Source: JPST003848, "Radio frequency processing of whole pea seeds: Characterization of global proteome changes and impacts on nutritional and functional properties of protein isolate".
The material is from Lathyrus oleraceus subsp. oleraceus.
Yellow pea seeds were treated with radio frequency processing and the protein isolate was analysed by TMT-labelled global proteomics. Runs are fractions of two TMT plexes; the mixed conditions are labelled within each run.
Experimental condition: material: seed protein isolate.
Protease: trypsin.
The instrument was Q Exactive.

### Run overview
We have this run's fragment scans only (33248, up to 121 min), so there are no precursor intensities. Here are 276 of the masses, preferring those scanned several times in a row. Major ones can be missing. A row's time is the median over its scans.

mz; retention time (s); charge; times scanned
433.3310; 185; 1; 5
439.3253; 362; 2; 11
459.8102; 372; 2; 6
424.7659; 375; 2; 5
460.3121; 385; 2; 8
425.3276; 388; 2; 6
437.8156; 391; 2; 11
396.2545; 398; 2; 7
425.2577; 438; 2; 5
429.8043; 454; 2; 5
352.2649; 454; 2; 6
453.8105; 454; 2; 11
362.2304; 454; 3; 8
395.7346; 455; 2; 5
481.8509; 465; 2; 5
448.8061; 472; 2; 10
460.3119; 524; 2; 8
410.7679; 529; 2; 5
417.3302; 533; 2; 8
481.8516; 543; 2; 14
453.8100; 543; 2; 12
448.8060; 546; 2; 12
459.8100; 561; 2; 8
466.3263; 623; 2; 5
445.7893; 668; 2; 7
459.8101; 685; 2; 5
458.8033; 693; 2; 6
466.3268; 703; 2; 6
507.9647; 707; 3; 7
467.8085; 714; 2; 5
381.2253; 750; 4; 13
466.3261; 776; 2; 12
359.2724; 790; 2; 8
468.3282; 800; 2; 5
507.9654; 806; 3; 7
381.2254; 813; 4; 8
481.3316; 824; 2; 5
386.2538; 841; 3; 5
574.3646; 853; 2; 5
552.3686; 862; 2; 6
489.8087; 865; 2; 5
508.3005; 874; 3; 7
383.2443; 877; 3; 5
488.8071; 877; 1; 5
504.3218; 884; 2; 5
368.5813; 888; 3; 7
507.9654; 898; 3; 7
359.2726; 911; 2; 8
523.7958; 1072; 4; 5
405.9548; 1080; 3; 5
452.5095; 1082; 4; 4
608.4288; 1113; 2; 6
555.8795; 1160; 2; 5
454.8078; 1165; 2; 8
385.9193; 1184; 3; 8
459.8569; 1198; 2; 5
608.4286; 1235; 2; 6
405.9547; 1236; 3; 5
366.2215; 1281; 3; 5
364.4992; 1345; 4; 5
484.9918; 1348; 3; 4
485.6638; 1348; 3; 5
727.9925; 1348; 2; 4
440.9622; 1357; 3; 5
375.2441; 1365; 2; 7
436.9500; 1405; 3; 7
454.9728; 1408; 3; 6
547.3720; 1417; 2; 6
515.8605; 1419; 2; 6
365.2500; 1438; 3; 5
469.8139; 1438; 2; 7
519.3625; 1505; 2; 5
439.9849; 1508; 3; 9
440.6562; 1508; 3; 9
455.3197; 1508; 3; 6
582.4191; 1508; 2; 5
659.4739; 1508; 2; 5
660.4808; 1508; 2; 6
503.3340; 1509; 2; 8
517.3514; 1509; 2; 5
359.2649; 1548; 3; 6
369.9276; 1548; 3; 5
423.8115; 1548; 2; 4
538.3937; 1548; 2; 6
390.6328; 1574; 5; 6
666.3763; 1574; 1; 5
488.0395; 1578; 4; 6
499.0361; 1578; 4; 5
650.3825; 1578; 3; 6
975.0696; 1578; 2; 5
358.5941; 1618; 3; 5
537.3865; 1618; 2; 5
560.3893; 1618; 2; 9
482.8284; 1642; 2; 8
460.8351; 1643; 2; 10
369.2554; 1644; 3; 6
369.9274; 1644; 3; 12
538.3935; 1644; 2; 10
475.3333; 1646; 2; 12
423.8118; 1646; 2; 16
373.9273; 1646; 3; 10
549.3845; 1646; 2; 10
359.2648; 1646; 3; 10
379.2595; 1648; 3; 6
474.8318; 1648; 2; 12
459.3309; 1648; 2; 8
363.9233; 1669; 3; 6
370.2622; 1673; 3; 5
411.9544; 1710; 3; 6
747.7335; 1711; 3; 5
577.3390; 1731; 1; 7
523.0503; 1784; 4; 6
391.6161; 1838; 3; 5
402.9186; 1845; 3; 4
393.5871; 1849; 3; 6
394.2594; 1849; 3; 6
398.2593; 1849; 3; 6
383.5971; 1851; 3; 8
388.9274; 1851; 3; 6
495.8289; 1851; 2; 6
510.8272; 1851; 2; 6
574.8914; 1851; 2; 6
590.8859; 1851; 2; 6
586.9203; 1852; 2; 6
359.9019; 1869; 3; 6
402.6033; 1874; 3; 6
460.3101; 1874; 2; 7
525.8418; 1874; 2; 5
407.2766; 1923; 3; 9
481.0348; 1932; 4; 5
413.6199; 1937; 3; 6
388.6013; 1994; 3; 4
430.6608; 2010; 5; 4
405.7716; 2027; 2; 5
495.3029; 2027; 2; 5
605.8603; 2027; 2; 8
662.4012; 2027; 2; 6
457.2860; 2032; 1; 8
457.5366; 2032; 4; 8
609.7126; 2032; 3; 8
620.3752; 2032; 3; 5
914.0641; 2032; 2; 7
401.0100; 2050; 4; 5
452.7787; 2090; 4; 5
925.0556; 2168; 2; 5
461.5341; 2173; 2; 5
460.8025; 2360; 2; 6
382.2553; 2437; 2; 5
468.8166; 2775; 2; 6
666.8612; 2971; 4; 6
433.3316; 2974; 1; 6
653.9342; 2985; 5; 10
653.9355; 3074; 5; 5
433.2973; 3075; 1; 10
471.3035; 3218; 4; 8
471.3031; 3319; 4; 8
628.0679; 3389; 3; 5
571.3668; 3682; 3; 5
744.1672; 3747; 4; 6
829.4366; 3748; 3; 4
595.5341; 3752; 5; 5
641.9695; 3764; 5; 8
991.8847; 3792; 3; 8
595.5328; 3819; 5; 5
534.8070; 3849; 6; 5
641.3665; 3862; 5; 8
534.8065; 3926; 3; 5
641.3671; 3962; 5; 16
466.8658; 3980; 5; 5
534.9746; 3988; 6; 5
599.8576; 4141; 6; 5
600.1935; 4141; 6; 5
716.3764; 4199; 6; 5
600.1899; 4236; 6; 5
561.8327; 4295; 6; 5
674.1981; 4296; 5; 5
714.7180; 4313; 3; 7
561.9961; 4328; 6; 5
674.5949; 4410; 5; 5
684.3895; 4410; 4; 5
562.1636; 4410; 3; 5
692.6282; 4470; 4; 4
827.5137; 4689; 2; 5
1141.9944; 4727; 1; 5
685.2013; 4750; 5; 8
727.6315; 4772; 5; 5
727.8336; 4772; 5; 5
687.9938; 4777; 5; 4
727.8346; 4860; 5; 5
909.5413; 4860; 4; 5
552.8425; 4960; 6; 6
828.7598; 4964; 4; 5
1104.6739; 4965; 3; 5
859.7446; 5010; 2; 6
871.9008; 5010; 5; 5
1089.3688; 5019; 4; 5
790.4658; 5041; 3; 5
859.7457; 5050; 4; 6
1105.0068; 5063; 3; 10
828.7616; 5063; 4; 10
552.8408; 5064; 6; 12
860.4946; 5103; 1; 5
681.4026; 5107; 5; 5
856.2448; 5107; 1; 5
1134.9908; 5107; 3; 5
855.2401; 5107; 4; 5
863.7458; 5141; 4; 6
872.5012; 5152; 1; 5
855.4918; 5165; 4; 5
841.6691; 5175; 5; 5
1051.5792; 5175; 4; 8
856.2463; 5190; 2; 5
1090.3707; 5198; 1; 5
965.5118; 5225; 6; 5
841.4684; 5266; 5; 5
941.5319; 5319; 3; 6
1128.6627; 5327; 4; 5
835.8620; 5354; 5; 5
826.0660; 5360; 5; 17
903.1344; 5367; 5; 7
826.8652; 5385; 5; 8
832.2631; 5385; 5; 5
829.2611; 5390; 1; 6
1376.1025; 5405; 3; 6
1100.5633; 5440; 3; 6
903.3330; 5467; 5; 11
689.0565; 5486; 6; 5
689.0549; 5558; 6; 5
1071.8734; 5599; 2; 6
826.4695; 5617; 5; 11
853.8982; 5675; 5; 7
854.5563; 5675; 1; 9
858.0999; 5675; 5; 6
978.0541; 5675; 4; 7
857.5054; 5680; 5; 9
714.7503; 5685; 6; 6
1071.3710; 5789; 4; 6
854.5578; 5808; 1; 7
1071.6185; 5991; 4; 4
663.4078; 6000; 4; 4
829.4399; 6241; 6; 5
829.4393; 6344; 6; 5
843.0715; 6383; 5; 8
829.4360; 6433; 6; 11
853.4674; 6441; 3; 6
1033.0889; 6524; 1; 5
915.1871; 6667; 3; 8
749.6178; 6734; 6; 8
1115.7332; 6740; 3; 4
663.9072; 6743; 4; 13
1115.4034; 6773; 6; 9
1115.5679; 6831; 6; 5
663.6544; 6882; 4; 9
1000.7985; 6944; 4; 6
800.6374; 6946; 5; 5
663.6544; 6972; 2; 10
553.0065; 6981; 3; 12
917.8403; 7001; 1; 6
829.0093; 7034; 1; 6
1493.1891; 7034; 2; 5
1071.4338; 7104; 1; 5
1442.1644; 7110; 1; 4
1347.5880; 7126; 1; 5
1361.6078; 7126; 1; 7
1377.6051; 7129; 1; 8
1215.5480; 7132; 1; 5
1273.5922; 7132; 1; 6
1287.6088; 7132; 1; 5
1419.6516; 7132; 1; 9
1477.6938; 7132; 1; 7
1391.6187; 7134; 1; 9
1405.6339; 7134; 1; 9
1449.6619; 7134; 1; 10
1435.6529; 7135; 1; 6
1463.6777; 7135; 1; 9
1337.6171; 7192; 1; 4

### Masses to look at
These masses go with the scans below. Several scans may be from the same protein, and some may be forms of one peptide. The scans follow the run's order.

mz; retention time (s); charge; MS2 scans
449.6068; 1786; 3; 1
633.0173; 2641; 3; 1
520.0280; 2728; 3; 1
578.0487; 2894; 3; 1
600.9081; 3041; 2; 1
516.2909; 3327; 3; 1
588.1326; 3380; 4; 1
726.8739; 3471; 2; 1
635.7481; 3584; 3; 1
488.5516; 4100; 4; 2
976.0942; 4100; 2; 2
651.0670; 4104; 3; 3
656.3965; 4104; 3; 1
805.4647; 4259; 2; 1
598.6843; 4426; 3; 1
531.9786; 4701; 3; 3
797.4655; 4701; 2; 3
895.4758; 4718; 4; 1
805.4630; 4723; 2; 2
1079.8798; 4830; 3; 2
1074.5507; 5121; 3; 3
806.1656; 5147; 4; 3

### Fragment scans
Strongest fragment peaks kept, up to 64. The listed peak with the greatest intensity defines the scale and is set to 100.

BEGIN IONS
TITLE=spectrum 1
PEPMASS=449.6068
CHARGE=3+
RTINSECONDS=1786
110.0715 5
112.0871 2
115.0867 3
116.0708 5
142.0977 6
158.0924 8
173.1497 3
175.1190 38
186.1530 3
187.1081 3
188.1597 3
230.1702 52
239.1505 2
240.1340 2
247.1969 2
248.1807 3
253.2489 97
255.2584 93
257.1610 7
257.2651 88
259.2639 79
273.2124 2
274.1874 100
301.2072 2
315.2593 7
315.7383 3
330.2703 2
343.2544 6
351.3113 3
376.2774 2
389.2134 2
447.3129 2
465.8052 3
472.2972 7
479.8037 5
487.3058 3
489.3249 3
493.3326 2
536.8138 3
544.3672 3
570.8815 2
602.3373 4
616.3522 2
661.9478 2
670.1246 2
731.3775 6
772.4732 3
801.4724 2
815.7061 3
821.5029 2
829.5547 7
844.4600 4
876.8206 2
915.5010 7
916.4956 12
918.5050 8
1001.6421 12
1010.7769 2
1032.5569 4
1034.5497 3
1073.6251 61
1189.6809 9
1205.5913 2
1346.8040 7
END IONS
Assigned peaks:
m/z 112.0871: immonium R-17
m/z 158.0924: y1-17
m/z 175.1190: y1
m/z 230.1702: tag ion
m/z 257.1610: y2-17
m/z 274.1874: y2
m/z 315.2593: a1
m/z 343.2544: b1
m/z 389.2134: y3
m/z 472.2972: b2
m/z 479.8037: b4^2
m/z 602.3373: internal-K[TMT6plex]ED
m/z 616.3522: internal-EK[TMT6plex]E
m/z 731.3775: internal-EK[TMT6plex]ED
m/z 829.5547: b3
m/z 1073.6251: b5
m/z 1346.8040: precursor
Assignment: [TMT6plex]-IEK[TMT6plex]EDVR [near certain]

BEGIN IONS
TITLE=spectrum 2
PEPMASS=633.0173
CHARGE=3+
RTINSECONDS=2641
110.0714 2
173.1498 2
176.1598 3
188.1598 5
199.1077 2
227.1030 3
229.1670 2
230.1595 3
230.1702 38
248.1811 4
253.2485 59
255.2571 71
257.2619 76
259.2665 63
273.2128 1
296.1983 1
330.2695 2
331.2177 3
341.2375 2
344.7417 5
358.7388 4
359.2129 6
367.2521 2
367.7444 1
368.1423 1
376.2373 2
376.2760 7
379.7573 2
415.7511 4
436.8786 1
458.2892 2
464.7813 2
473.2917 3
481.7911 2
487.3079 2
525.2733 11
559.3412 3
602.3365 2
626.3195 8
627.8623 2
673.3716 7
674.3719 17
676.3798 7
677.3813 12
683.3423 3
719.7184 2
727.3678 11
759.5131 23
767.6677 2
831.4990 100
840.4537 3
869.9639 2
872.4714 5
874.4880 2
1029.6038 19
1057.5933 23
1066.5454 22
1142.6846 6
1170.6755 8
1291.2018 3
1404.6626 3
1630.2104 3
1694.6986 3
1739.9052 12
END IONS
Assigned peaks:
m/z 230.1702: tag ion
m/z 331.2177: a1
m/z 358.7388: b2^2
m/z 359.2129: b1
m/z 376.2760: y1
m/z 464.7813: b4^2
m/z 525.2733: y2
m/z 626.3195: y3
m/z 727.3678: y4
m/z 831.4990: b3
m/z 840.4537: y5
m/z 1029.6038: a5
m/z 1057.5933: b5
m/z 1066.5454: y7
m/z 1142.6846: a6
m/z 1170.6755: b6
Assignment: [+229.1629]-EK[+229.1629]DPELTTC[+45.9877]K[+229.1629] [very likely]

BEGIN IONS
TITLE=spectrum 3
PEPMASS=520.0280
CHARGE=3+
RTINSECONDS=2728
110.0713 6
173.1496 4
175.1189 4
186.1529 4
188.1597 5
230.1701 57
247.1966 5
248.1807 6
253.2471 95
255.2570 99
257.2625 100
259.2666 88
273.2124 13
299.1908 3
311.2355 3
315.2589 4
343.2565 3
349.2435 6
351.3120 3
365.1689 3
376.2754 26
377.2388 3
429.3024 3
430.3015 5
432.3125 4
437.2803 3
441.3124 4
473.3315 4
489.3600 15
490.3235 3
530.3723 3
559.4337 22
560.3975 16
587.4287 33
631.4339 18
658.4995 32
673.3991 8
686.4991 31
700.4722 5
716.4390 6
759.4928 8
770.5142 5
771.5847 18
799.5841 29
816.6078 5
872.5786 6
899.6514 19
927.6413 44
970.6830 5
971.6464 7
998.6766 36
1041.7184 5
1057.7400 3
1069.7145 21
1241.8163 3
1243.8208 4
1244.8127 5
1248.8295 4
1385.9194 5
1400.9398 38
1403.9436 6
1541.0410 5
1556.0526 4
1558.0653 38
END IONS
Assigned peaks:
m/z 230.1701: tag ion
m/z 376.2754: y1
m/z 489.3600: y2
m/z 559.4337: a1
m/z 560.3975: y3
m/z 587.4287: b1
m/z 631.4339: y4
m/z 658.4995: a2
m/z 686.4991: b2
m/z 759.4928: y5
m/z 771.5847: a3
m/z 799.5841: b3
m/z 872.5786: y6
m/z 899.6514: a4
m/z 927.6413: b4
m/z 970.6830: a5
m/z 971.6464: y7
m/z 998.6766: b5
m/z 1041.7184: a6
m/z 1069.7145: b6
m/z 1558.0653: precursor
Assignment: [TMT6plex]-K[TMT6plex]VLQAALK[TMT6plex] [near certain]

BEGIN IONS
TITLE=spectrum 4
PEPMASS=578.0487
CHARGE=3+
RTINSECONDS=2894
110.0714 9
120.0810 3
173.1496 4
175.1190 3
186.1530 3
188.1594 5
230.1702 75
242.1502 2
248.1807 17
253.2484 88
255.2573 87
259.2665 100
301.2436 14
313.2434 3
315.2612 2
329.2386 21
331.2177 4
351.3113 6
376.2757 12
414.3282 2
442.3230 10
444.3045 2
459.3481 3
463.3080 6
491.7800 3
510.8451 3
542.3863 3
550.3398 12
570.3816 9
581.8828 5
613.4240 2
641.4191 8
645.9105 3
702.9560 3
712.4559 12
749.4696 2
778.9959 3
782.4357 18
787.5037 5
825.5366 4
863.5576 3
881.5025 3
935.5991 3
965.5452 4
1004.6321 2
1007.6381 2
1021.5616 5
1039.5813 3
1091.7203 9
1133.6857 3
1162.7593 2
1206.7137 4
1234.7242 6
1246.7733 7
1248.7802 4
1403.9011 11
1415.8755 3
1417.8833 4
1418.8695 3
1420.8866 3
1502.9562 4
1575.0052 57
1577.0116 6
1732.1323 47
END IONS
Assigned peaks:
m/z 230.1702: tag ion
m/z 301.2436: a1
m/z 329.2386: b1
m/z 376.2757: y1
m/z 414.3282: a2
m/z 442.3230: b2
m/z 463.3080: y2
m/z 510.8451: y5^2
m/z 542.3863: a3
m/z 550.3398: y3
m/z 570.3816: b3
m/z 581.8828: y7^2
m/z 613.4240: a4
m/z 641.4191: b4
m/z 645.9105: y8^2
m/z 712.4559: b5
m/z 825.5366: b6
m/z 1091.7203: y6
m/z 1162.7593: y7
m/z 1403.9011: y9
m/z 1732.1323: precursor
Assignment: [TMT6plex]-VLQAALK[TMT6plex]SSK[TMT6plex] [near certain]

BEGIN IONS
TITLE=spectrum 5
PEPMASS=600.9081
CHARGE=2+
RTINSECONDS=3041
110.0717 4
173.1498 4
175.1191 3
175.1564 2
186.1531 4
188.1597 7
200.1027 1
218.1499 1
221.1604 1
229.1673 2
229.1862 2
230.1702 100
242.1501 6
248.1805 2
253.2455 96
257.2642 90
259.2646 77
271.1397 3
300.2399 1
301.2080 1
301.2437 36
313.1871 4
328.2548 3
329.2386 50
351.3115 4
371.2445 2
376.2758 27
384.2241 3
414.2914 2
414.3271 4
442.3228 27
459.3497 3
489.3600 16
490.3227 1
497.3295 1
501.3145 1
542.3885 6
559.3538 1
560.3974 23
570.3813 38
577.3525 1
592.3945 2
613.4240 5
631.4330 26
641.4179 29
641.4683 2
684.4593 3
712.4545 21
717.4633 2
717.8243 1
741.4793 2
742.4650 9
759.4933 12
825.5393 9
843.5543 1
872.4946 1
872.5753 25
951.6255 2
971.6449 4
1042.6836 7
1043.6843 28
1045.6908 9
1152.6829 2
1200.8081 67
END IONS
Against scan 3, this peptide measures about 357.26 Da lighter. Recurring here: that scan's y1, y2, y3, y4, y5 and y6. Moved by the same mass: scan 3's b2 to 329.2386 (b1 here), b3 to 442.3228 (b2 here), b4 to 570.3813 (b3 here), b5 to 641.4179 (b4 here), b6 to 712.4545 (b5 here).
Assigned peaks:
m/z 230.1702: tag ion
m/z 271.1397: internal-QAA
m/z 301.2437: a1
m/z 313.1871: internal-LQA
m/z 329.2386: b1
m/z 376.2758: y1
m/z 384.2241: internal-LQAA
m/z 414.3271: a2
m/z 442.3228: b2
m/z 489.3600: y2
m/z 542.3885: a3
m/z 560.3974: y3
m/z 570.3813: b3
m/z 592.3945: precursor-17^2
m/z 613.4240: y4-18
m/z 631.4330: y4
m/z 641.4179: b4
m/z 684.4593: a5
m/z 712.4545: b5
m/z 742.4650: y5-17
m/z 759.4933: y5
m/z 825.5393: b6
m/z 872.5753: y6
m/z 1200.8081: precursor
Assignment: [TMT6plex]-VLQAALK[TMT6plex] [near certain]

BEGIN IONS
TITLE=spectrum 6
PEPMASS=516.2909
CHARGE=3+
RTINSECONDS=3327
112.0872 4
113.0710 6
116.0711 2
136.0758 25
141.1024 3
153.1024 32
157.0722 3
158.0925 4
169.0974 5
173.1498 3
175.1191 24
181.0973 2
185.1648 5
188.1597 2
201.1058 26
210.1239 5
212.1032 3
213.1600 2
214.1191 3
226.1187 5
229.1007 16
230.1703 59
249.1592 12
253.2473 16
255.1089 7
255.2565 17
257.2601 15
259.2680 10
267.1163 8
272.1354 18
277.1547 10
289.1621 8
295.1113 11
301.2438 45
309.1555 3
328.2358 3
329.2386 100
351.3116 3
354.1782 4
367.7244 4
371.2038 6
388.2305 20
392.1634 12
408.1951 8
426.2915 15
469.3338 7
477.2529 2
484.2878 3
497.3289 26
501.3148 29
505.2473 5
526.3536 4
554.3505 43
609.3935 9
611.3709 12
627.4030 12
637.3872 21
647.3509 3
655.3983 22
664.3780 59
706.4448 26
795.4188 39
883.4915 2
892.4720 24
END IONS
Assigned peaks:
m/z 112.0872: immonium R-17
m/z 136.0758: immonium Y
m/z 141.1024: internal-PA-28
m/z 158.0925: y1-17
m/z 169.0974: internal-PA
m/z 175.1191: y1
m/z 185.1648: internal-LV-28
m/z 201.1058: internal-PM-28
m/z 213.1600: internal-LV
m/z 214.1191: internal-VN
m/z 226.1187: internal-PAG
m/z 229.1007: internal-PM
m/z 230.1703: tag ion
m/z 249.1592: internal-YL-28
m/z 267.1163: internal-MY-28
m/z 272.1354: y2-17
m/z 277.1547: internal-YL
m/z 289.1621: y2
m/z 295.1113: internal-MY
m/z 301.2438: a1
m/z 329.2386: b1
m/z 371.2038: y3-17
m/z 388.2305: y3
m/z 392.1634: internal-PMY
m/z 408.1951: internal-MYL
m/z 426.2915: b2
m/z 469.3338: a3
m/z 484.2878: y4-17
m/z 497.3289: b3
m/z 501.3148: y4
m/z 505.2473: internal-PMYL
m/z 526.3536: a4
m/z 554.3505: b4
m/z 627.4030: a5
m/z 637.3872: b5-18
m/z 647.3509: y5-17
m/z 655.3983: b5
m/z 664.3780: y5
m/z 795.4188: y6
m/z 883.4915: b7
m/z 892.4720: y7
Assignment: [TMT6plex]-VPAGTPMYLVNR [near certain]

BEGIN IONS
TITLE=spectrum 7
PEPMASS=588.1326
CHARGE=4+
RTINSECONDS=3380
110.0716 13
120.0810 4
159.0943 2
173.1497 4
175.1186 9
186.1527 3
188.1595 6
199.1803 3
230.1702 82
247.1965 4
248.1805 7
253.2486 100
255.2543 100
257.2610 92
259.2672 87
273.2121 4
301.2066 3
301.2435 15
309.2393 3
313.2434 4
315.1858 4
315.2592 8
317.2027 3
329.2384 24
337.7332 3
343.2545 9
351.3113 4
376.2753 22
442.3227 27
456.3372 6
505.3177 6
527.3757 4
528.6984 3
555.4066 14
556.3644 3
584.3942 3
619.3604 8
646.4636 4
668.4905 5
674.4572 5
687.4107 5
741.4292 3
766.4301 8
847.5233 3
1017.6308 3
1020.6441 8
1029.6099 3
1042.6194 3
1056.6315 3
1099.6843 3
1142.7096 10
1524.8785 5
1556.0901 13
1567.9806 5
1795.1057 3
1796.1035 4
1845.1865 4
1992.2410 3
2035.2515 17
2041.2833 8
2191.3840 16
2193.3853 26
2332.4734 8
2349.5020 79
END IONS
Assigned peaks:
m/z 120.0810: immonium F
m/z 230.1702: tag ion
m/z 301.2435: a1
m/z 329.2384: b1
m/z 376.2753: y1
m/z 442.3227: b2
m/z 555.4066: b3
m/z 668.4905: b4
m/z 1567.9806: y7
m/z 1795.1057: y9
m/z 1796.1035: y9 isotope
m/z 2349.5020: precursor
Assignment: [TMT6plex]-VLILNK[TMT6plex]FNEK[TMT6plex]SK[TMT6plex] [very likely]

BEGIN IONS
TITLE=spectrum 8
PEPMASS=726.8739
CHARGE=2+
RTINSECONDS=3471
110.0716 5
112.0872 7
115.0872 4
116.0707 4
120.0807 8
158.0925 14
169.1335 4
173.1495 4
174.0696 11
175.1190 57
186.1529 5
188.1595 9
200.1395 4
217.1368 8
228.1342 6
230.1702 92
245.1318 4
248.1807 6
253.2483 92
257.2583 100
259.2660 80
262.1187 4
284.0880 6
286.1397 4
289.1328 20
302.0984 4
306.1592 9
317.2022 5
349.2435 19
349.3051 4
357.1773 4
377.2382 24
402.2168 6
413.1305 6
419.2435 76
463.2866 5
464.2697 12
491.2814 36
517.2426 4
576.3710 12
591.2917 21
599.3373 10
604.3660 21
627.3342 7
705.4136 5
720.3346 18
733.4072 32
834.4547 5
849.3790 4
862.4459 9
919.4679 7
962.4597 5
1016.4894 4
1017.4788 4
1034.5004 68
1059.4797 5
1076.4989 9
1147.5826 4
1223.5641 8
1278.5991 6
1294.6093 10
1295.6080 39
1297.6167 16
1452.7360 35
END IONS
Assigned peaks:
m/z 112.0872: immonium R-17
m/z 120.0807: immonium F
m/z 158.0925: y1-17
m/z 175.1190: y1
m/z 200.1395: internal-NL-28
m/z 217.1368: internal-IM-28
m/z 228.1342: internal-NL
m/z 230.1702: tag ion
m/z 245.1318: internal-IM
m/z 284.0880: internal-EGD-18
m/z 286.1397: internal-GDI
m/z 289.1328: y2-17
m/z 302.0984: internal-EGD
m/z 306.1592: y2
m/z 349.2435: a1
m/z 357.1773: internal-NLE
m/z 377.2382: b1
m/z 402.2168: y3-17
m/z 419.2435: y3
m/z 463.2866: a2
m/z 491.2814: b2
m/z 517.2426: y4-17
m/z 576.3710: a3
m/z 591.2917: y5
m/z 604.3660: b3
m/z 705.4136: a4
m/z 720.3346: y6
m/z 733.4072: b4
m/z 834.4547: a5
m/z 849.3790: y7
m/z 862.4459: b5
m/z 919.4679: b6
m/z 962.4597: y8
m/z 1016.4894: b7-18
m/z 1017.4788: b7-17
m/z 1034.5004: b7
m/z 1059.4797: y9-17
m/z 1076.4989: y9
m/z 1147.5826: b8
m/z 1452.7360: precursor
Assignment: [TMT6plex]-FNLEEGDIMR [near certain]

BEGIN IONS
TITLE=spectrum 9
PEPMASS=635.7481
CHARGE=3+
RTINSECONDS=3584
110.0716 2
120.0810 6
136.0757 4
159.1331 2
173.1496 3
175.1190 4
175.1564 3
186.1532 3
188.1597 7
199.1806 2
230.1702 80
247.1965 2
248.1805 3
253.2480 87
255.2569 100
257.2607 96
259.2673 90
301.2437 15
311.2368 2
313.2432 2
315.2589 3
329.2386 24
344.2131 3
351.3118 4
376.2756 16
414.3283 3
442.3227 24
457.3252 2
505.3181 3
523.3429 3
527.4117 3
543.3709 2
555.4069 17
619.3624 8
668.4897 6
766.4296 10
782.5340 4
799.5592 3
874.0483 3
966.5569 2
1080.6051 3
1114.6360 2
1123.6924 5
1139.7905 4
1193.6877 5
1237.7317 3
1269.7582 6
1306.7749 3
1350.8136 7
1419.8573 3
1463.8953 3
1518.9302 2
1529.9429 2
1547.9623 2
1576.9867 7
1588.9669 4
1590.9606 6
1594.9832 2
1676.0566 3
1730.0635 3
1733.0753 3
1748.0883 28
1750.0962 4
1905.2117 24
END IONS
Relative to scan 7, this peptide measures about 444.28 Da lighter. Recurring here: scan 7's b1, b2, b3, b4 and y1. Shifted by that mass: that scan's y7 to 1123.6924 (y5 here), y9 to 1350.8136 (y7 here).
Assigned peaks:
m/z 120.0810: immonium F
m/z 230.1702: tag ion
m/z 301.2437: a1
m/z 329.2386: b1
m/z 376.2756: y1
m/z 414.3283: a2
m/z 442.3227: b2
m/z 505.3181: y2
m/z 527.4117: a3
m/z 555.4069: b3
m/z 619.3624: y3
m/z 668.4897: b4
m/z 766.4296: y4
m/z 782.5340: b5
m/z 1123.6924: y5
m/z 1139.7905: b6
m/z 1237.7317: y6
m/z 1350.8136: y7
m/z 1463.8953: y8
m/z 1529.9429: b9
m/z 1576.9867: y9
m/z 1905.2117: precursor
Assignment: [TMT6plex]-VLILNK[TMT6plex]FNEK[TMT6plex] [very likely]

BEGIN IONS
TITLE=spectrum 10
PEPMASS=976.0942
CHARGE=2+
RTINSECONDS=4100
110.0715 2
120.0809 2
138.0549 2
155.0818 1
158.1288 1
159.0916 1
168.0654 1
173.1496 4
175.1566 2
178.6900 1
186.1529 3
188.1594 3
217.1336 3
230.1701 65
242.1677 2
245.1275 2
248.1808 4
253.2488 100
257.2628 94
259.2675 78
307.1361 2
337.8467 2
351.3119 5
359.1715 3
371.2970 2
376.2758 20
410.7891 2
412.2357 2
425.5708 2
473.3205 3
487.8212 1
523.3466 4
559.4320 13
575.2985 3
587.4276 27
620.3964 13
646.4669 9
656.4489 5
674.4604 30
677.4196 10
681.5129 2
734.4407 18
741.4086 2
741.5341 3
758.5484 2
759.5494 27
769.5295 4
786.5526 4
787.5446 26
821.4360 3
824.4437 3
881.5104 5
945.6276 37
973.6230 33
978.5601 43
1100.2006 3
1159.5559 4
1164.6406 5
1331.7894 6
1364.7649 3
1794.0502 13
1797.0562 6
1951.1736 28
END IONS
Assigned peaks:
m/z 120.0809: immonium F
m/z 159.0916: immonium W
m/z 230.1701: tag ion
m/z 359.1715: internal-PFGG
m/z 376.2758: y1
m/z 523.3466: y2
m/z 559.4320: a1
m/z 587.4276: b1
m/z 620.3964: y3
m/z 646.4669: a2
m/z 656.4489: b2-18
m/z 674.4604: b2
m/z 677.4196: y4
m/z 734.4407: y5
m/z 759.5494: a3
m/z 769.5295: b3-18
m/z 787.5446: b3
m/z 881.5104: y6
m/z 945.6276: a4
m/z 973.6230: b4
m/z 978.5601: y7
m/z 1164.6406: y8
m/z 1331.7894: b8
m/z 1364.7649: y10
m/z 1951.1736: precursor
Assignment: [TMT6plex]-K[TMT6plex]SLWPFGGPFK[TMT6plex] [near certain]

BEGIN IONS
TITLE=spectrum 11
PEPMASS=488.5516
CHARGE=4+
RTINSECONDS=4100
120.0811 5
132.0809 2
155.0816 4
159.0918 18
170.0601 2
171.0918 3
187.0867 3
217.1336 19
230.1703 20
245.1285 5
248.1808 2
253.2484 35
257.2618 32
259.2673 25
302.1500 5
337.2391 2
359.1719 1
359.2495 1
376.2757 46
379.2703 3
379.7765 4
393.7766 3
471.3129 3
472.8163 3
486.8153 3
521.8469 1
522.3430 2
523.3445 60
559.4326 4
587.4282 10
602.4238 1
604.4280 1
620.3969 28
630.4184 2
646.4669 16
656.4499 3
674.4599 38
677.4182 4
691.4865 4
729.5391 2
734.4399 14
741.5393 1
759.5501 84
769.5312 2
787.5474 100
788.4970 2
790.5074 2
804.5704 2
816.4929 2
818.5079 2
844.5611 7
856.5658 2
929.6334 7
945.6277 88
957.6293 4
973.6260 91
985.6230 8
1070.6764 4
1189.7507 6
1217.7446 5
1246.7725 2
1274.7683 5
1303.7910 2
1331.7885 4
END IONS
Same neutral mass as scan 10, in a different charge state and at about the same time. Recurring here: scan 10's b3, b4, b8, y1, y2, y3, y4 and y5.
Assigned peaks:
m/z 120.0811: immonium F
m/z 155.0816: internal-GP
m/z 159.0918: immonium W
m/z 217.1336: internal-PF-28
m/z 230.1703: tag ion
m/z 245.1285: internal-PF
m/z 302.1500: internal-PFG
m/z 359.1719: internal-PFGG
m/z 359.2495: y1-17
m/z 376.2757: y1
m/z 523.3445: y2
m/z 559.4326: a1
m/z 587.4282: b1
m/z 620.3969: y3
m/z 646.4669: a2
m/z 656.4499: b2-18
m/z 674.4599: b2
m/z 677.4182: y4
m/z 734.4399: y5
m/z 759.5501: a3
m/z 769.5312: b3-18
m/z 787.5474: b3
m/z 945.6277: a4
m/z 973.6260: b4
m/z 1070.6764: b5
m/z 1189.7507: a6
m/z 1217.7446: b6
m/z 1246.7725: a7
m/z 1274.7683: b7
m/z 1303.7910: a8
m/z 1331.7885: b8
Assignment: [TMT6plex]-K[TMT6plex]SLWPFGGPFK[TMT6plex] [near certain]

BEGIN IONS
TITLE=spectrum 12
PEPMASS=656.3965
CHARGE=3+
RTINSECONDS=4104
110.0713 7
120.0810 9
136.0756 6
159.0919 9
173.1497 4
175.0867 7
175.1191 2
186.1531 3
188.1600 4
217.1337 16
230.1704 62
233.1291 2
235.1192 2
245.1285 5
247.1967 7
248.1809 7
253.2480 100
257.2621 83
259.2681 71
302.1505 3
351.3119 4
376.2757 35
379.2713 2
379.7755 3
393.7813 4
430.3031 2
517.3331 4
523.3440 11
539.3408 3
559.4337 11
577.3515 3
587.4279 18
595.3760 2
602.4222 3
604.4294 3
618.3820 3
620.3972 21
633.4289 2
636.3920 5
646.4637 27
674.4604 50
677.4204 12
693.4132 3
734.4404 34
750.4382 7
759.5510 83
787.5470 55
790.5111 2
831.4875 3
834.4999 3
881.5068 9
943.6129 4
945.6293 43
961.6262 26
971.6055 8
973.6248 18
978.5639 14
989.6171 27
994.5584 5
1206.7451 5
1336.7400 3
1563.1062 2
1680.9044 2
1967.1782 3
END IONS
Compared with scan 11, this peptide measures about 15.99 Da heavier. Shared peaks include scan 11's b1, b2, b3, y1, y2, y3, y4 and y5. Shifted by that mass: that scan's b4 to 989.6171.
Assigned peaks:
m/z 120.0810: immonium F
m/z 159.0919: immonium W
m/z 217.1337: internal-PF-28
m/z 230.1704: tag ion
m/z 245.1285: internal-PF
m/z 302.1505: internal-PFG
m/z 376.2757: y1
m/z 523.3440: y2
m/z 559.4337: a1
m/z 587.4279: b1
m/z 620.3972: y3
m/z 646.4637: a2
m/z 674.4604: b2
m/z 677.4204: y4
m/z 734.4404: y5
m/z 759.5510: a3
m/z 787.5470: b3
m/z 881.5068: y6
m/z 961.6262: a4
m/z 971.6055: b4-18
m/z 978.5639: y7
m/z 989.6171: b4
m/z 1967.1782: precursor
Assignment: [TMT6plex]-K[TMT6plex]SLW[Oxidation]PFGGPFK[TMT6plex] [likely] or [TMT6plex]-K[TMT6plex]SLWP[Oxidation]FGGPFK[TMT6plex] [long shot]

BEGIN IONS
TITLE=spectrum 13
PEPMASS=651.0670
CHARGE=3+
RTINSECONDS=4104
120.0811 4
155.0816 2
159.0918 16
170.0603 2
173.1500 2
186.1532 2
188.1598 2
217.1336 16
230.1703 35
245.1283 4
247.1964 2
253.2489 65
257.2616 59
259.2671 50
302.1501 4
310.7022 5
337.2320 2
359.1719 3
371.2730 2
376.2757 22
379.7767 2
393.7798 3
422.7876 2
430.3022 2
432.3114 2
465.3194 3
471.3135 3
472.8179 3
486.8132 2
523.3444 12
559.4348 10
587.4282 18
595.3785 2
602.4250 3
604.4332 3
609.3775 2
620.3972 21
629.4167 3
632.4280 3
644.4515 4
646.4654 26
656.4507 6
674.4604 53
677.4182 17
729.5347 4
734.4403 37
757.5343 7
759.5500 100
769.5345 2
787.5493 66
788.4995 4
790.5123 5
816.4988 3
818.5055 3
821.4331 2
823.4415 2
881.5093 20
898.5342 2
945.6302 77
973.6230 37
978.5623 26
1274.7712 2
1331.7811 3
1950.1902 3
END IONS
The same neutral mass as scan 11, in a different charge state and at about the same time. The peaks in common include scan 11's b4, b7, b8, y1, y2, y3, y4 and y5.
Assigned peaks:
m/z 120.0811: immonium F
m/z 155.0816: internal-GP
m/z 159.0918: immonium W
m/z 217.1336: internal-PF-28
m/z 230.1703: tag ion
m/z 245.1283: internal-PF
m/z 302.1501: internal-PFG
m/z 310.7022: y3^2
m/z 359.1719: internal-PFGG
m/z 376.2757: y1
m/z 523.3444: y2
m/z 559.4348: a1
m/z 587.4282: b1
m/z 609.3775: b6^2
m/z 620.3972: y3
m/z 646.4654: a2
m/z 656.4507: b2-18
m/z 674.4604: b2
m/z 677.4182: y4
m/z 734.4403: y5
m/z 759.5500: a3
m/z 769.5345: b3-18
m/z 787.5493: b3
m/z 881.5093: y6
m/z 945.6302: a4
m/z 973.6230: b4
m/z 978.5623: y7
m/z 1274.7712: b7
m/z 1331.7811: b8
Assignment: [TMT6plex]-K[TMT6plex]SLWPFGGPFK[TMT6plex] [near certain]

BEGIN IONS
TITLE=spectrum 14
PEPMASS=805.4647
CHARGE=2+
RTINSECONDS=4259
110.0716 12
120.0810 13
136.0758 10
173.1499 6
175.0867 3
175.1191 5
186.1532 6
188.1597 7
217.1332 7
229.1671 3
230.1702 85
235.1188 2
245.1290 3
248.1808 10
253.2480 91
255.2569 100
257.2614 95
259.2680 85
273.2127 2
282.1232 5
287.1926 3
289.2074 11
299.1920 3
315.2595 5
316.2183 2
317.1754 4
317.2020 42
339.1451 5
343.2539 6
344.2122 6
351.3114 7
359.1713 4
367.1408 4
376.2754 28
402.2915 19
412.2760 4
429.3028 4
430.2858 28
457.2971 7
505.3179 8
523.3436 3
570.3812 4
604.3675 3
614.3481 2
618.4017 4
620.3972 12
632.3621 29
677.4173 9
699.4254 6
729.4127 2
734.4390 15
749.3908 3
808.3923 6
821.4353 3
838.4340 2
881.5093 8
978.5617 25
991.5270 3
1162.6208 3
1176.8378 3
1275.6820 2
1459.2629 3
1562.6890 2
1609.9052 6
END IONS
Relative to scan 10, this peptide measures about 341.26 Da lighter. The peaks in common include scan 10's y1, y2, y3, y4, y5, y6 and y7. Shifted by that mass: scan 10's b4 to 632.3621 (b3 here).
Assigned peaks:
m/z 120.0810: immonium F
m/z 230.1702: tag ion
m/z 289.2074: a1
m/z 317.2020: b1
m/z 359.1713: internal-PFGG
m/z 376.2754: y1
m/z 402.2915: a2
m/z 412.2760: b2-18
m/z 430.2858: b2
m/z 523.3436: y2
m/z 604.3675: a3
m/z 614.3481: b3-18
m/z 620.3972: y3
m/z 632.3621: b3
m/z 677.4173: y4
m/z 729.4127: b4
m/z 734.4390: y5
m/z 881.5093: y6
m/z 978.5617: y7
m/z 1609.9052: precursor
Assignment: [TMT6plex]-SLW[Oxidation]PFGGPFK[TMT6plex] [very likely]

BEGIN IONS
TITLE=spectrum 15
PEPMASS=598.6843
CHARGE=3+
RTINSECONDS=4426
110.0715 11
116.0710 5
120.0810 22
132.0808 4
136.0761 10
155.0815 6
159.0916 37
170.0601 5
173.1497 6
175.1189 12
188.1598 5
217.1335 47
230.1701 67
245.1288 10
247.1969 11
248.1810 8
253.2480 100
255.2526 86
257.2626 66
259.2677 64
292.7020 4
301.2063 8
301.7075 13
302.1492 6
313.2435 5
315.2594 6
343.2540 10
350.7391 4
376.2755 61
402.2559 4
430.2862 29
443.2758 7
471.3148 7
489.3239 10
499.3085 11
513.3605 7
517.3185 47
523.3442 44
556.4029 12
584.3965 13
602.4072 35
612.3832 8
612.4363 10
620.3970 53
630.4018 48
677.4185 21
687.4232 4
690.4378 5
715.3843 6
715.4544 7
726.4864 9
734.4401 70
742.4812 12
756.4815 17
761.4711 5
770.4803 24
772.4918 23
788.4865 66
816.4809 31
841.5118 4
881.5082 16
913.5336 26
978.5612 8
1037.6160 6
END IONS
Relative to scan 10, this peptide measures about 157.14 Da lighter. Recurring here: that scan's y1, y2, y3, y4, y5, y6 and y7. Moved by the same mass: that scan's b1 to 430.2862, b2 to 517.3185, b3 to 630.4018, b4 to 816.4809.
Assigned peaks:
m/z 120.0810: immonium F
m/z 155.0815: internal-GP
m/z 159.0916: immonium W
m/z 217.1335: internal-PF-28
m/z 230.1701: tag ion
m/z 245.1288: internal-PF
m/z 302.1492: internal-PFG
m/z 376.2755: y1
m/z 430.2862: b1
m/z 489.3239: a2
m/z 499.3085: b2-18
m/z 517.3185: b2
m/z 523.3442: y2
m/z 602.4072: a3
m/z 620.3970: y3
m/z 630.4018: b3
m/z 677.4185: y4
m/z 734.4401: y5
m/z 788.4865: a4
m/z 816.4809: b4
m/z 881.5082: y6
m/z 913.5336: b5
m/z 978.5612: y7
Assignment: [TMT6plex]-K[Lactyl]SLWPFGGPFK[TMT6plex] [likely]

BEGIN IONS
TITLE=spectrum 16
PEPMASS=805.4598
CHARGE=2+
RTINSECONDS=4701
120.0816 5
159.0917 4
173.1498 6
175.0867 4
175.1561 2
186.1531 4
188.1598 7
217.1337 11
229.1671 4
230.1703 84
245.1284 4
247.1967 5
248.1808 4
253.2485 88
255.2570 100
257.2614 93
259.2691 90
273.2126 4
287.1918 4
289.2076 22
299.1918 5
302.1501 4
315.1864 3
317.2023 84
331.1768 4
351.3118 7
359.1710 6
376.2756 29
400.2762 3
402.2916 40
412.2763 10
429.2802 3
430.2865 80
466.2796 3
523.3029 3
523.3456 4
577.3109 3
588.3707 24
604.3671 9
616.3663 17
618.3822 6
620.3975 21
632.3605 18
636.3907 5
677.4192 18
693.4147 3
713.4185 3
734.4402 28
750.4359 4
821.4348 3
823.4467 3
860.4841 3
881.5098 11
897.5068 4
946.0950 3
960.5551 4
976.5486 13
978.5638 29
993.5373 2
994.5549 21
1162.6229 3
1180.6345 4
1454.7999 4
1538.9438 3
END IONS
The same precursor as scan 14, but 7 min later. A modification may sit on another residue here, which would move the fragments between the two sites. Recurring here: scan 14's b1, b2, y1 and y2.
Assigned peaks:
m/z 120.0816: immonium F
m/z 159.0917: immonium W
m/z 230.1703: tag ion
m/z 289.2076: a1
m/z 302.1501: internal-PFG
m/z 317.2023: b1
m/z 359.1710: internal-PFGG
m/z 376.2756: y1
m/z 402.2916: a2
m/z 412.2763: b2-18
m/z 430.2865: b2
m/z 523.3456: y2
m/z 588.3707: a3
m/z 616.3663: b3
m/z 618.3822: y3-18
m/z 636.3907: y3
m/z 693.4147: y4
m/z 713.4185: b4
m/z 750.4359: y5
m/z 860.4841: b5
m/z 897.5068: y6
m/z 994.5549: y7
m/z 1180.6345: y8
Assignment: [TMT6plex]-SLWPFGGP[Oxidation]FK[TMT6plex] [toss-up] or [TMT6plex]-SLW[Oxidation]PFGGPFK[TMT6plex] [long shot]

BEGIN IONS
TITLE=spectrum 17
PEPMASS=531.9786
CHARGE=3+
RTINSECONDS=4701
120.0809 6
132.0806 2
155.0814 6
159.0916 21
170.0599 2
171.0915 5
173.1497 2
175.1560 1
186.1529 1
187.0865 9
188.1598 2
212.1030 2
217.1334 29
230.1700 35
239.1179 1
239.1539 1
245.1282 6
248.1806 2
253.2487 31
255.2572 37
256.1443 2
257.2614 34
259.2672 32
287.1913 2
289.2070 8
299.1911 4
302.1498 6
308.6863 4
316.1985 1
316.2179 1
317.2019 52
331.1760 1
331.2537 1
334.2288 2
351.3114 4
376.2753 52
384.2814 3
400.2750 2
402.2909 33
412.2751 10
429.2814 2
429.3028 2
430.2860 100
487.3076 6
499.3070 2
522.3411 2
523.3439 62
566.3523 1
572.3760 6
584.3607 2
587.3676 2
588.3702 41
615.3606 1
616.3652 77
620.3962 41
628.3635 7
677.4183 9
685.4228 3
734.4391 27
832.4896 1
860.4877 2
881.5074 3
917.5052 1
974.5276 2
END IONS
Against scan 14, this peptide measures about 16.00 Da lighter. The peaks in common include scan 14's b1, b2, y1, y2, y3, y4, y5 and y6. Shifted by that mass: scan 14's b3 to 616.3652.
Assigned peaks:
m/z 120.0809: immonium F
m/z 155.0814: internal-GP
m/z 159.0916: immonium W
m/z 212.1030: internal-GGP
m/z 217.1334: internal-PF-28
m/z 230.1700: tag ion
m/z 245.1282: internal-PF
m/z 289.2070: a1
m/z 302.1498: internal-PFG
m/z 317.2019: b1
m/z 376.2753: y1
m/z 402.2909: a2
m/z 412.2751: b2-18
m/z 430.2860: b2
m/z 523.3439: y2
m/z 588.3702: a3
m/z 616.3652: b3
m/z 620.3962: y3
m/z 677.4183: y4
m/z 734.4391: y5
m/z 832.4896: a5
m/z 860.4877: b5
m/z 881.5074: y6
m/z 917.5052: b6
m/z 974.5276: b7
Assignment: [TMT6plex]-SLWPFGGPFK[TMT6plex] [near certain]

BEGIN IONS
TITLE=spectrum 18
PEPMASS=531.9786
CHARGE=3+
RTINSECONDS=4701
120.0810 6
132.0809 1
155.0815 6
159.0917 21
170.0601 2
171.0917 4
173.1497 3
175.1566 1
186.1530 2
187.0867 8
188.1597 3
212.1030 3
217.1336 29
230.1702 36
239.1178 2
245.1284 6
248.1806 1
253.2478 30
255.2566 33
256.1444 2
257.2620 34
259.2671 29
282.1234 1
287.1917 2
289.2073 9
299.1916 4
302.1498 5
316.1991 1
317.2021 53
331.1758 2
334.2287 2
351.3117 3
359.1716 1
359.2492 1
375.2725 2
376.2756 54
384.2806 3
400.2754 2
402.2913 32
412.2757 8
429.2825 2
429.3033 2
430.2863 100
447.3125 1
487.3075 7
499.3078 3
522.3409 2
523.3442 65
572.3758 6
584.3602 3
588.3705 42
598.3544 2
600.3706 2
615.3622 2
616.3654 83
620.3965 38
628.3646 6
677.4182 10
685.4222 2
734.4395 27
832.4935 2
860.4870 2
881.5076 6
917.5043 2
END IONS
Same precursor as scan 17 and at about the same time. The peaks in common include scan 17's b5, b6, y1, y2, y3, y4, y5 and y6.
Assigned peaks:
m/z 120.0810: immonium F
m/z 155.0815: internal-GP
m/z 159.0917: immonium W
m/z 212.1030: internal-GGP
m/z 217.1336: internal-PF-28
m/z 230.1702: tag ion
m/z 245.1284: internal-PF
m/z 289.2073: a1
m/z 302.1498: internal-PFG
m/z 317.2021: b1
m/z 359.1716: internal-PFGG
m/z 359.2492: y1-17
m/z 376.2756: y1
m/z 402.2913: a2
m/z 412.2757: b2-18
m/z 430.2863: b2
m/z 523.3442: y2
m/z 588.3705: a3
m/z 598.3544: b3-18
m/z 616.3654: b3
m/z 620.3965: y3
m/z 677.4182: y4
m/z 734.4395: y5
m/z 832.4935: a5
m/z 860.4870: b5
m/z 881.5076: y6
m/z 917.5043: b6
Assignment: [TMT6plex]-SLWPFGGPFK[TMT6plex] [near certain]

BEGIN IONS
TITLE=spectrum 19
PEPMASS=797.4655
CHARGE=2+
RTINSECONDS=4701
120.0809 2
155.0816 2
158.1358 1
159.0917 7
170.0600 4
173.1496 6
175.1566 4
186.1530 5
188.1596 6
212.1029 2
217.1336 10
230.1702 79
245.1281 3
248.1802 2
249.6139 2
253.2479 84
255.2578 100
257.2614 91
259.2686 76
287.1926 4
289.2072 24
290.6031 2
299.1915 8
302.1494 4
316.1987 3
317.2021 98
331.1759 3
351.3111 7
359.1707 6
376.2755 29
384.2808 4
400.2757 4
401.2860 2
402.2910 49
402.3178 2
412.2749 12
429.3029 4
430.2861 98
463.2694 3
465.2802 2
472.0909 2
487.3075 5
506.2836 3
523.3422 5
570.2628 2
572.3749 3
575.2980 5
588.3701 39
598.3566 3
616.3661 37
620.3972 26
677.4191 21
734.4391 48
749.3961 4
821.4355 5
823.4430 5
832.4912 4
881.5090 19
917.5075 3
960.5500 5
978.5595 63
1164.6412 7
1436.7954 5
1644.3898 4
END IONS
The same neutral mass as scan 17, at another charge and at about the same time. Shared peaks include scan 17's b3, b6, y1, y2, y3, y4, y5 and y6.
Assigned peaks:
m/z 120.0809: immonium F
m/z 155.0816: internal-GP
m/z 159.0917: immonium W
m/z 212.1029: internal-GGP
m/z 217.1336: internal-PF-28
m/z 230.1702: tag ion
m/z 245.1281: internal-PF
m/z 289.2072: a1
m/z 302.1494: internal-PFG
m/z 317.2021: b1
m/z 359.1707: internal-PFGG
m/z 376.2755: y1
m/z 402.2910: a2
m/z 412.2749: b2-18
m/z 430.2861: b2
m/z 523.3422: y2
m/z 588.3701: a3
m/z 598.3566: b3-18
m/z 616.3661: b3
m/z 620.3972: y3
m/z 677.4191: y4
m/z 734.4391: y5
m/z 881.5090: y6
m/z 917.5075: b6
m/z 978.5595: y7
m/z 1164.6412: y8
Assignment: [TMT6plex]-SLWPFGGPFK[TMT6plex] [near certain]

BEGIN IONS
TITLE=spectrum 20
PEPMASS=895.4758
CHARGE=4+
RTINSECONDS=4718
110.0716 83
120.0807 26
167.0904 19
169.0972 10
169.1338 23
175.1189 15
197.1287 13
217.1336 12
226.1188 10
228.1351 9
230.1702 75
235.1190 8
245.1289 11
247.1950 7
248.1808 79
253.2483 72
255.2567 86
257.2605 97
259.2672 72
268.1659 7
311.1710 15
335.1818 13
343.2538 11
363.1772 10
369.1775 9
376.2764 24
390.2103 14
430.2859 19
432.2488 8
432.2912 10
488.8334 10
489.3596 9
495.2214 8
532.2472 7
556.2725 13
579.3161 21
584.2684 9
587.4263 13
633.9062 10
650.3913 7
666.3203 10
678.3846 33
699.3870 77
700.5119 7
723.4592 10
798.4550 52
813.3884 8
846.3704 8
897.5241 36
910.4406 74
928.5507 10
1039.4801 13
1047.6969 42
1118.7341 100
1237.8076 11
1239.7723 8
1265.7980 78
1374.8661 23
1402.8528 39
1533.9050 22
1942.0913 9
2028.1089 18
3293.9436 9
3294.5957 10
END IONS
Assigned peaks:
m/z 110.0716: immonium H
m/z 120.0807: immonium F
m/z 175.1189: y1
m/z 230.1702: tag ion
m/z 268.1659: internal-APV
m/z 311.1710: internal-PVN
m/z 369.1775: internal-PPSS
m/z 390.2103: y4
m/z 432.2912: b3^2
m/z 488.8334: b4^2
m/z 587.4263: b1
m/z 666.3203: y6
m/z 700.5119: b2
m/z 813.3884: y7
m/z 910.4406: y8
m/z 1039.4801: y9
m/z 1047.6969: b5
m/z 1118.7341: b6
m/z 1237.8076: a7
m/z 1265.7980: b7
m/z 1374.8661: a8
m/z 1402.8528: b8
m/z 1533.9050: b9
m/z 2028.1089: b15-18
Assignment: [TMT6plex]-K[TMT6plex]LYIAAFHMPPSSGSAPVNLEPFFESAGR [near certain]

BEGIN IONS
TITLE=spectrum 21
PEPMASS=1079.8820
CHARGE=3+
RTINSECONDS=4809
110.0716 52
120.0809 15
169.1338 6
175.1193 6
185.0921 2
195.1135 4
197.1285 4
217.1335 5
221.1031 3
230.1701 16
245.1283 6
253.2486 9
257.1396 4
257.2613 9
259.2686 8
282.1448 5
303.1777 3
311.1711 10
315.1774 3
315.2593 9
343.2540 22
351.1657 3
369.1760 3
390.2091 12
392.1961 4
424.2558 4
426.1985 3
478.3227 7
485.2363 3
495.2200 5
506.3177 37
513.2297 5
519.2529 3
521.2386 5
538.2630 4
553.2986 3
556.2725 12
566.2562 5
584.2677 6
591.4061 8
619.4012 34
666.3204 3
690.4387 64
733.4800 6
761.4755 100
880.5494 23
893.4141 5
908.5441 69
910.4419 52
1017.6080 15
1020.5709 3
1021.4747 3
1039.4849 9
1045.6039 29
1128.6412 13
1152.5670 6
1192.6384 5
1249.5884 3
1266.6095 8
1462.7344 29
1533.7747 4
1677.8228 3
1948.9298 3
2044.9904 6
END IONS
Compared with scan 20, this peptide measures about 341.25 Da lighter. The peaks in common include scan 20's y1, y4, y6, y8 and y9. Moved by the same mass: that scan's b9 to 1192.6384 (b8 here).
Assigned peaks:
m/z 110.0716: immonium H
m/z 120.0809: immonium F
m/z 169.1338: internal-PV-28
m/z 175.1193: y1
m/z 185.0921: internal-PS
m/z 195.1135: internal-PP
m/z 197.1285: internal-PV
m/z 217.1335: internal-PF-28
m/z 230.1701: tag ion
m/z 245.1283: internal-PF
m/z 282.1448: internal-PPS
m/z 303.1777: y3
m/z 311.1711: internal-PVN
m/z 315.2593: a1
m/z 343.2540: b1
m/z 369.1760: internal-PPSS
m/z 390.2091: y4
m/z 392.1961: internal-PFF
m/z 424.2558: internal-PVNL
m/z 426.1985: internal-PPSSG
m/z 478.3227: a2
m/z 506.3177: b2
m/z 513.2297: internal-PPSSGS
m/z 519.2529: y5
m/z 521.2386: internal-EPFF
m/z 553.2986: internal-PVNLE
m/z 591.4061: a3
m/z 619.4012: b3
m/z 666.3204: y6
m/z 690.4387: b4
m/z 733.4800: a5
m/z 761.4755: b5
m/z 880.5494: a6
m/z 893.4141: y8-17
m/z 908.5441: b6
m/z 910.4419: y8
m/z 1017.6080: a7
m/z 1021.4747: y9-18
m/z 1039.4849: y9
m/z 1045.6039: b7
m/z 1128.6412: b8-64
m/z 1152.5670: y10
m/z 1192.6384: b8
m/z 1249.5884: y11-17
m/z 1266.6095: y11
m/z 1462.7344: y13
m/z 1533.7747: y14
m/z 1677.8228: y16
m/z 1948.9298: y19
Assignment: [TMT6plex]-LYIAAFHM[Oxidation]PPSSGSAPVNLEPFFESAGR [near certain]

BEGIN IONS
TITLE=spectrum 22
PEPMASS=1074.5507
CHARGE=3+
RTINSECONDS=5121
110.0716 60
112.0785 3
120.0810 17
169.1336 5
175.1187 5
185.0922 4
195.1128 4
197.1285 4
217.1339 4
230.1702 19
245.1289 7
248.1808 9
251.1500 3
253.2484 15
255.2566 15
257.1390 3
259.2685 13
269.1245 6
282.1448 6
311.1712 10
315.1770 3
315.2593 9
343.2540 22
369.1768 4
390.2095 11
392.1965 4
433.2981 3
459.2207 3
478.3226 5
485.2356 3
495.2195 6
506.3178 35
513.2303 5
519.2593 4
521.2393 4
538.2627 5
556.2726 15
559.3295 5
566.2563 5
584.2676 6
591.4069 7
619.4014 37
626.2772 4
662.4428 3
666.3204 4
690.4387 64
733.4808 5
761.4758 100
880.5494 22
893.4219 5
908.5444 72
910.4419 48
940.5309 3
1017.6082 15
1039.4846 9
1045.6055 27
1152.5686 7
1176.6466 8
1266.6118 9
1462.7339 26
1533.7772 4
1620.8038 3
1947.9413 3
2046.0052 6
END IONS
Against scan 21, the neutral mass is about 15.99 Da lighter. Recurring here: that scan's y4, y6, y8, y9, y10, y11, y13 and y14. Moved by the same mass: scan 21's b8 to 1176.6466.
Assigned peaks:
m/z 110.0716: immonium H
m/z 120.0810: immonium F
m/z 169.1336: internal-PV-28
m/z 175.1187: y1
m/z 185.0922: internal-PS
m/z 195.1128: internal-PP
m/z 197.1285: internal-PV
m/z 217.1339: internal-PF-28
m/z 230.1702: tag ion
m/z 245.1289: internal-PF
m/z 282.1448: internal-PPS
m/z 311.1712: internal-PVN
m/z 315.2593: a1
m/z 343.2540: b1
m/z 369.1768: internal-PPSS
m/z 390.2095: y4
m/z 392.1965: internal-PFF
m/z 478.3226: a2
m/z 506.3178: b2
m/z 513.2303: internal-FHMP
m/z 521.2393: internal-EPFF
m/z 591.4069: a3
m/z 619.4014: b3
m/z 662.4428: a4
m/z 666.3204: y6
m/z 690.4387: b4
m/z 733.4808: a5
m/z 761.4758: b5
m/z 880.5494: a6
m/z 893.4219: y8-17
m/z 908.5444: b6
m/z 910.4419: y8
m/z 1017.6082: a7
m/z 1039.4846: y9
m/z 1045.6055: b7
m/z 1152.5686: y10
m/z 1176.6466: b8
m/z 1266.6118: y11
m/z 1462.7339: y13
m/z 1533.7772: y14
m/z 1620.8038: y15
m/z 2046.0052: y20
Assignment: [TMT6plex]-LYIAAFHMPPSSGSAPVNLEPFFESAGR [near certain]

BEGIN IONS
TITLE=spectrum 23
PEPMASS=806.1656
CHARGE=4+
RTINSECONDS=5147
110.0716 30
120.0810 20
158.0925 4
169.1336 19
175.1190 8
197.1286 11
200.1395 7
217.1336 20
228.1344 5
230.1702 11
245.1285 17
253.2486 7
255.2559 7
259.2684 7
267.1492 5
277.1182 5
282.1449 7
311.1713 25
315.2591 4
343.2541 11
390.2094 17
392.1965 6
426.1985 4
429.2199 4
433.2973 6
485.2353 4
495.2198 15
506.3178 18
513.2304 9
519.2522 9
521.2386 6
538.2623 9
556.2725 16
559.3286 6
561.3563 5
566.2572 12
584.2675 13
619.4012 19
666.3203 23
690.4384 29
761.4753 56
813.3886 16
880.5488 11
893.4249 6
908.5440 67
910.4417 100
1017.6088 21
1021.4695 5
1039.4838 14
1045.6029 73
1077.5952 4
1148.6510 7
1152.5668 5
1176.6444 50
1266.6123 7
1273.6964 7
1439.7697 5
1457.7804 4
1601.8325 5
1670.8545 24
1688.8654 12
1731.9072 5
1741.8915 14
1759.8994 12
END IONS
Same neutral mass as scan 22, at another charge and at about the same time. Recurring here: that scan's b8, y1, y4, y6, y8, y9, y10 and y11.
Assigned peaks:
m/z 110.0716: immonium H
m/z 120.0810: immonium F
m/z 158.0925: y1-17
m/z 169.1336: internal-PV-28
m/z 175.1190: y1
m/z 197.1286: internal-PV
m/z 200.1395: internal-NL-28
m/z 217.1336: internal-PF-28
m/z 228.1344: internal-NL
m/z 230.1702: tag ion
m/z 245.1285: internal-PF
m/z 277.1182: internal-FE
m/z 282.1449: internal-PPS
m/z 311.1713: internal-PVN
m/z 315.2591: a1
m/z 343.2541: b1
m/z 390.2094: y4
m/z 392.1965: internal-PFF
m/z 426.1985: internal-PPSSG
m/z 506.3178: b2
m/z 513.2304: internal-FHMP
m/z 519.2522: y5
m/z 521.2386: internal-EPFF
m/z 619.4012: b3
m/z 666.3203: y6
m/z 690.4384: b4
m/z 761.4753: b5
m/z 813.3886: y7
m/z 880.5488: a6
m/z 908.5440: b6
m/z 910.4417: y8
m/z 1017.6088: a7
m/z 1021.4695: y9-18
m/z 1039.4838: y9
m/z 1045.6029: b7
m/z 1148.6510: a8
m/z 1152.5668: y10
m/z 1176.6444: b8
m/z 1266.6123: y11
m/z 1273.6964: b9
m/z 1439.7697: b11-18
m/z 1457.7804: b11
m/z 1601.8325: b13
m/z 1670.8545: b14-18
m/z 1688.8654: b14
m/z 1731.9072: a15
m/z 1741.8915: b15-18
m/z 1759.8994: b15
Assignment: [TMT6plex]-LYIAAFHMPPSSGSAPVNLEPFFESAGR [near certain]

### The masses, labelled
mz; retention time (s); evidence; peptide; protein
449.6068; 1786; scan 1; [TMT6plex]-IEK[TMT6plex]EDVR; p54
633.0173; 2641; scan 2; [+229.1629]-EK[+229.1629]DPELTTC[+45.9877]K[+229.1629]; p54
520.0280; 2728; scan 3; [TMT6plex]-K[TMT6plex]VLQAALK[TMT6plex]; p54
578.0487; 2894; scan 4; [TMT6plex]-VLQAALK[TMT6plex]SSK[TMT6plex]; p54
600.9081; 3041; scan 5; [TMT6plex]-VLQAALK[TMT6plex]; p54
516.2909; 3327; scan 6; [TMT6plex]-VPAGTPMYLVNR; p54
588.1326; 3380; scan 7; [TMT6plex]-VLILNK[TMT6plex]FNEK[TMT6plex]SK[TMT6plex]; p54
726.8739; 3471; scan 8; [TMT6plex]-FNLEEGDIMR; p54
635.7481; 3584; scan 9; [TMT6plex]-VLILNK[TMT6plex]FNEK[TMT6plex]; p54
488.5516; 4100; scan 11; [TMT6plex]-K[TMT6plex]SLWPFGGPFK[TMT6plex]; p54
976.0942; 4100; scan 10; [TMT6plex]-K[TMT6plex]SLWPFGGPFK[TMT6plex]; p54
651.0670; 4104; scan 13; [TMT6plex]-K[TMT6plex]SLWPFGGPFK[TMT6plex]; p54
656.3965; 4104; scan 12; [TMT6plex]-K[TMT6plex]SLW[Oxidation]PFGGPFK[TMT6plex] (uncertain); p54, if the peptide is right
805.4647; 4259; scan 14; [TMT6plex]-SLW[Oxidation]PFGGPFK[TMT6plex]; p54
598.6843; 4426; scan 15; [TMT6plex]-K[Lactyl]SLWPFGGPFK[TMT6plex] (uncertain); p54, if the peptide is right
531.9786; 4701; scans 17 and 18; [TMT6plex]-SLWPFGGPFK[TMT6plex]; p54
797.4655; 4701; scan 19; [TMT6plex]-SLWPFGGPFK[TMT6plex]; p54
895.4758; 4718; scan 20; [TMT6plex]-K[TMT6plex]LYIAAFHMPPSSGSAPVNLEPFFESAGR; p54
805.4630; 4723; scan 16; [TMT6plex]-SLWPFGGP[Oxidation]FK[TMT6plex] (uncertain); p54, if the peptide is right
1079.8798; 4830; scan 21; [TMT6plex]-LYIAAFHM[Oxidation]PPSSGSAPVNLEPFFESAGR; p54
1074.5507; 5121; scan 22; [TMT6plex]-LYIAAFHMPPSSGSAPVNLEPFFESAGR; p54
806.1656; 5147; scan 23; [TMT6plex]-LYIAAFHMPPSSGSAPVNLEPFFESAGR; p54

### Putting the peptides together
- Scans 1, 2, 3, 4, 5, 6, 7, 8, 9, 10, 11, 13, 14, 17, 18, 19, 20, 21, 22 and 23: 13 peptides of p54 protein (p54, O49927). These scans cover residues 30-39, 109-120, 172-193, 198-226, 238-248, 266-272 and 278-288 of its 483 residues. Scans 12, 15 and 16 may belong here too.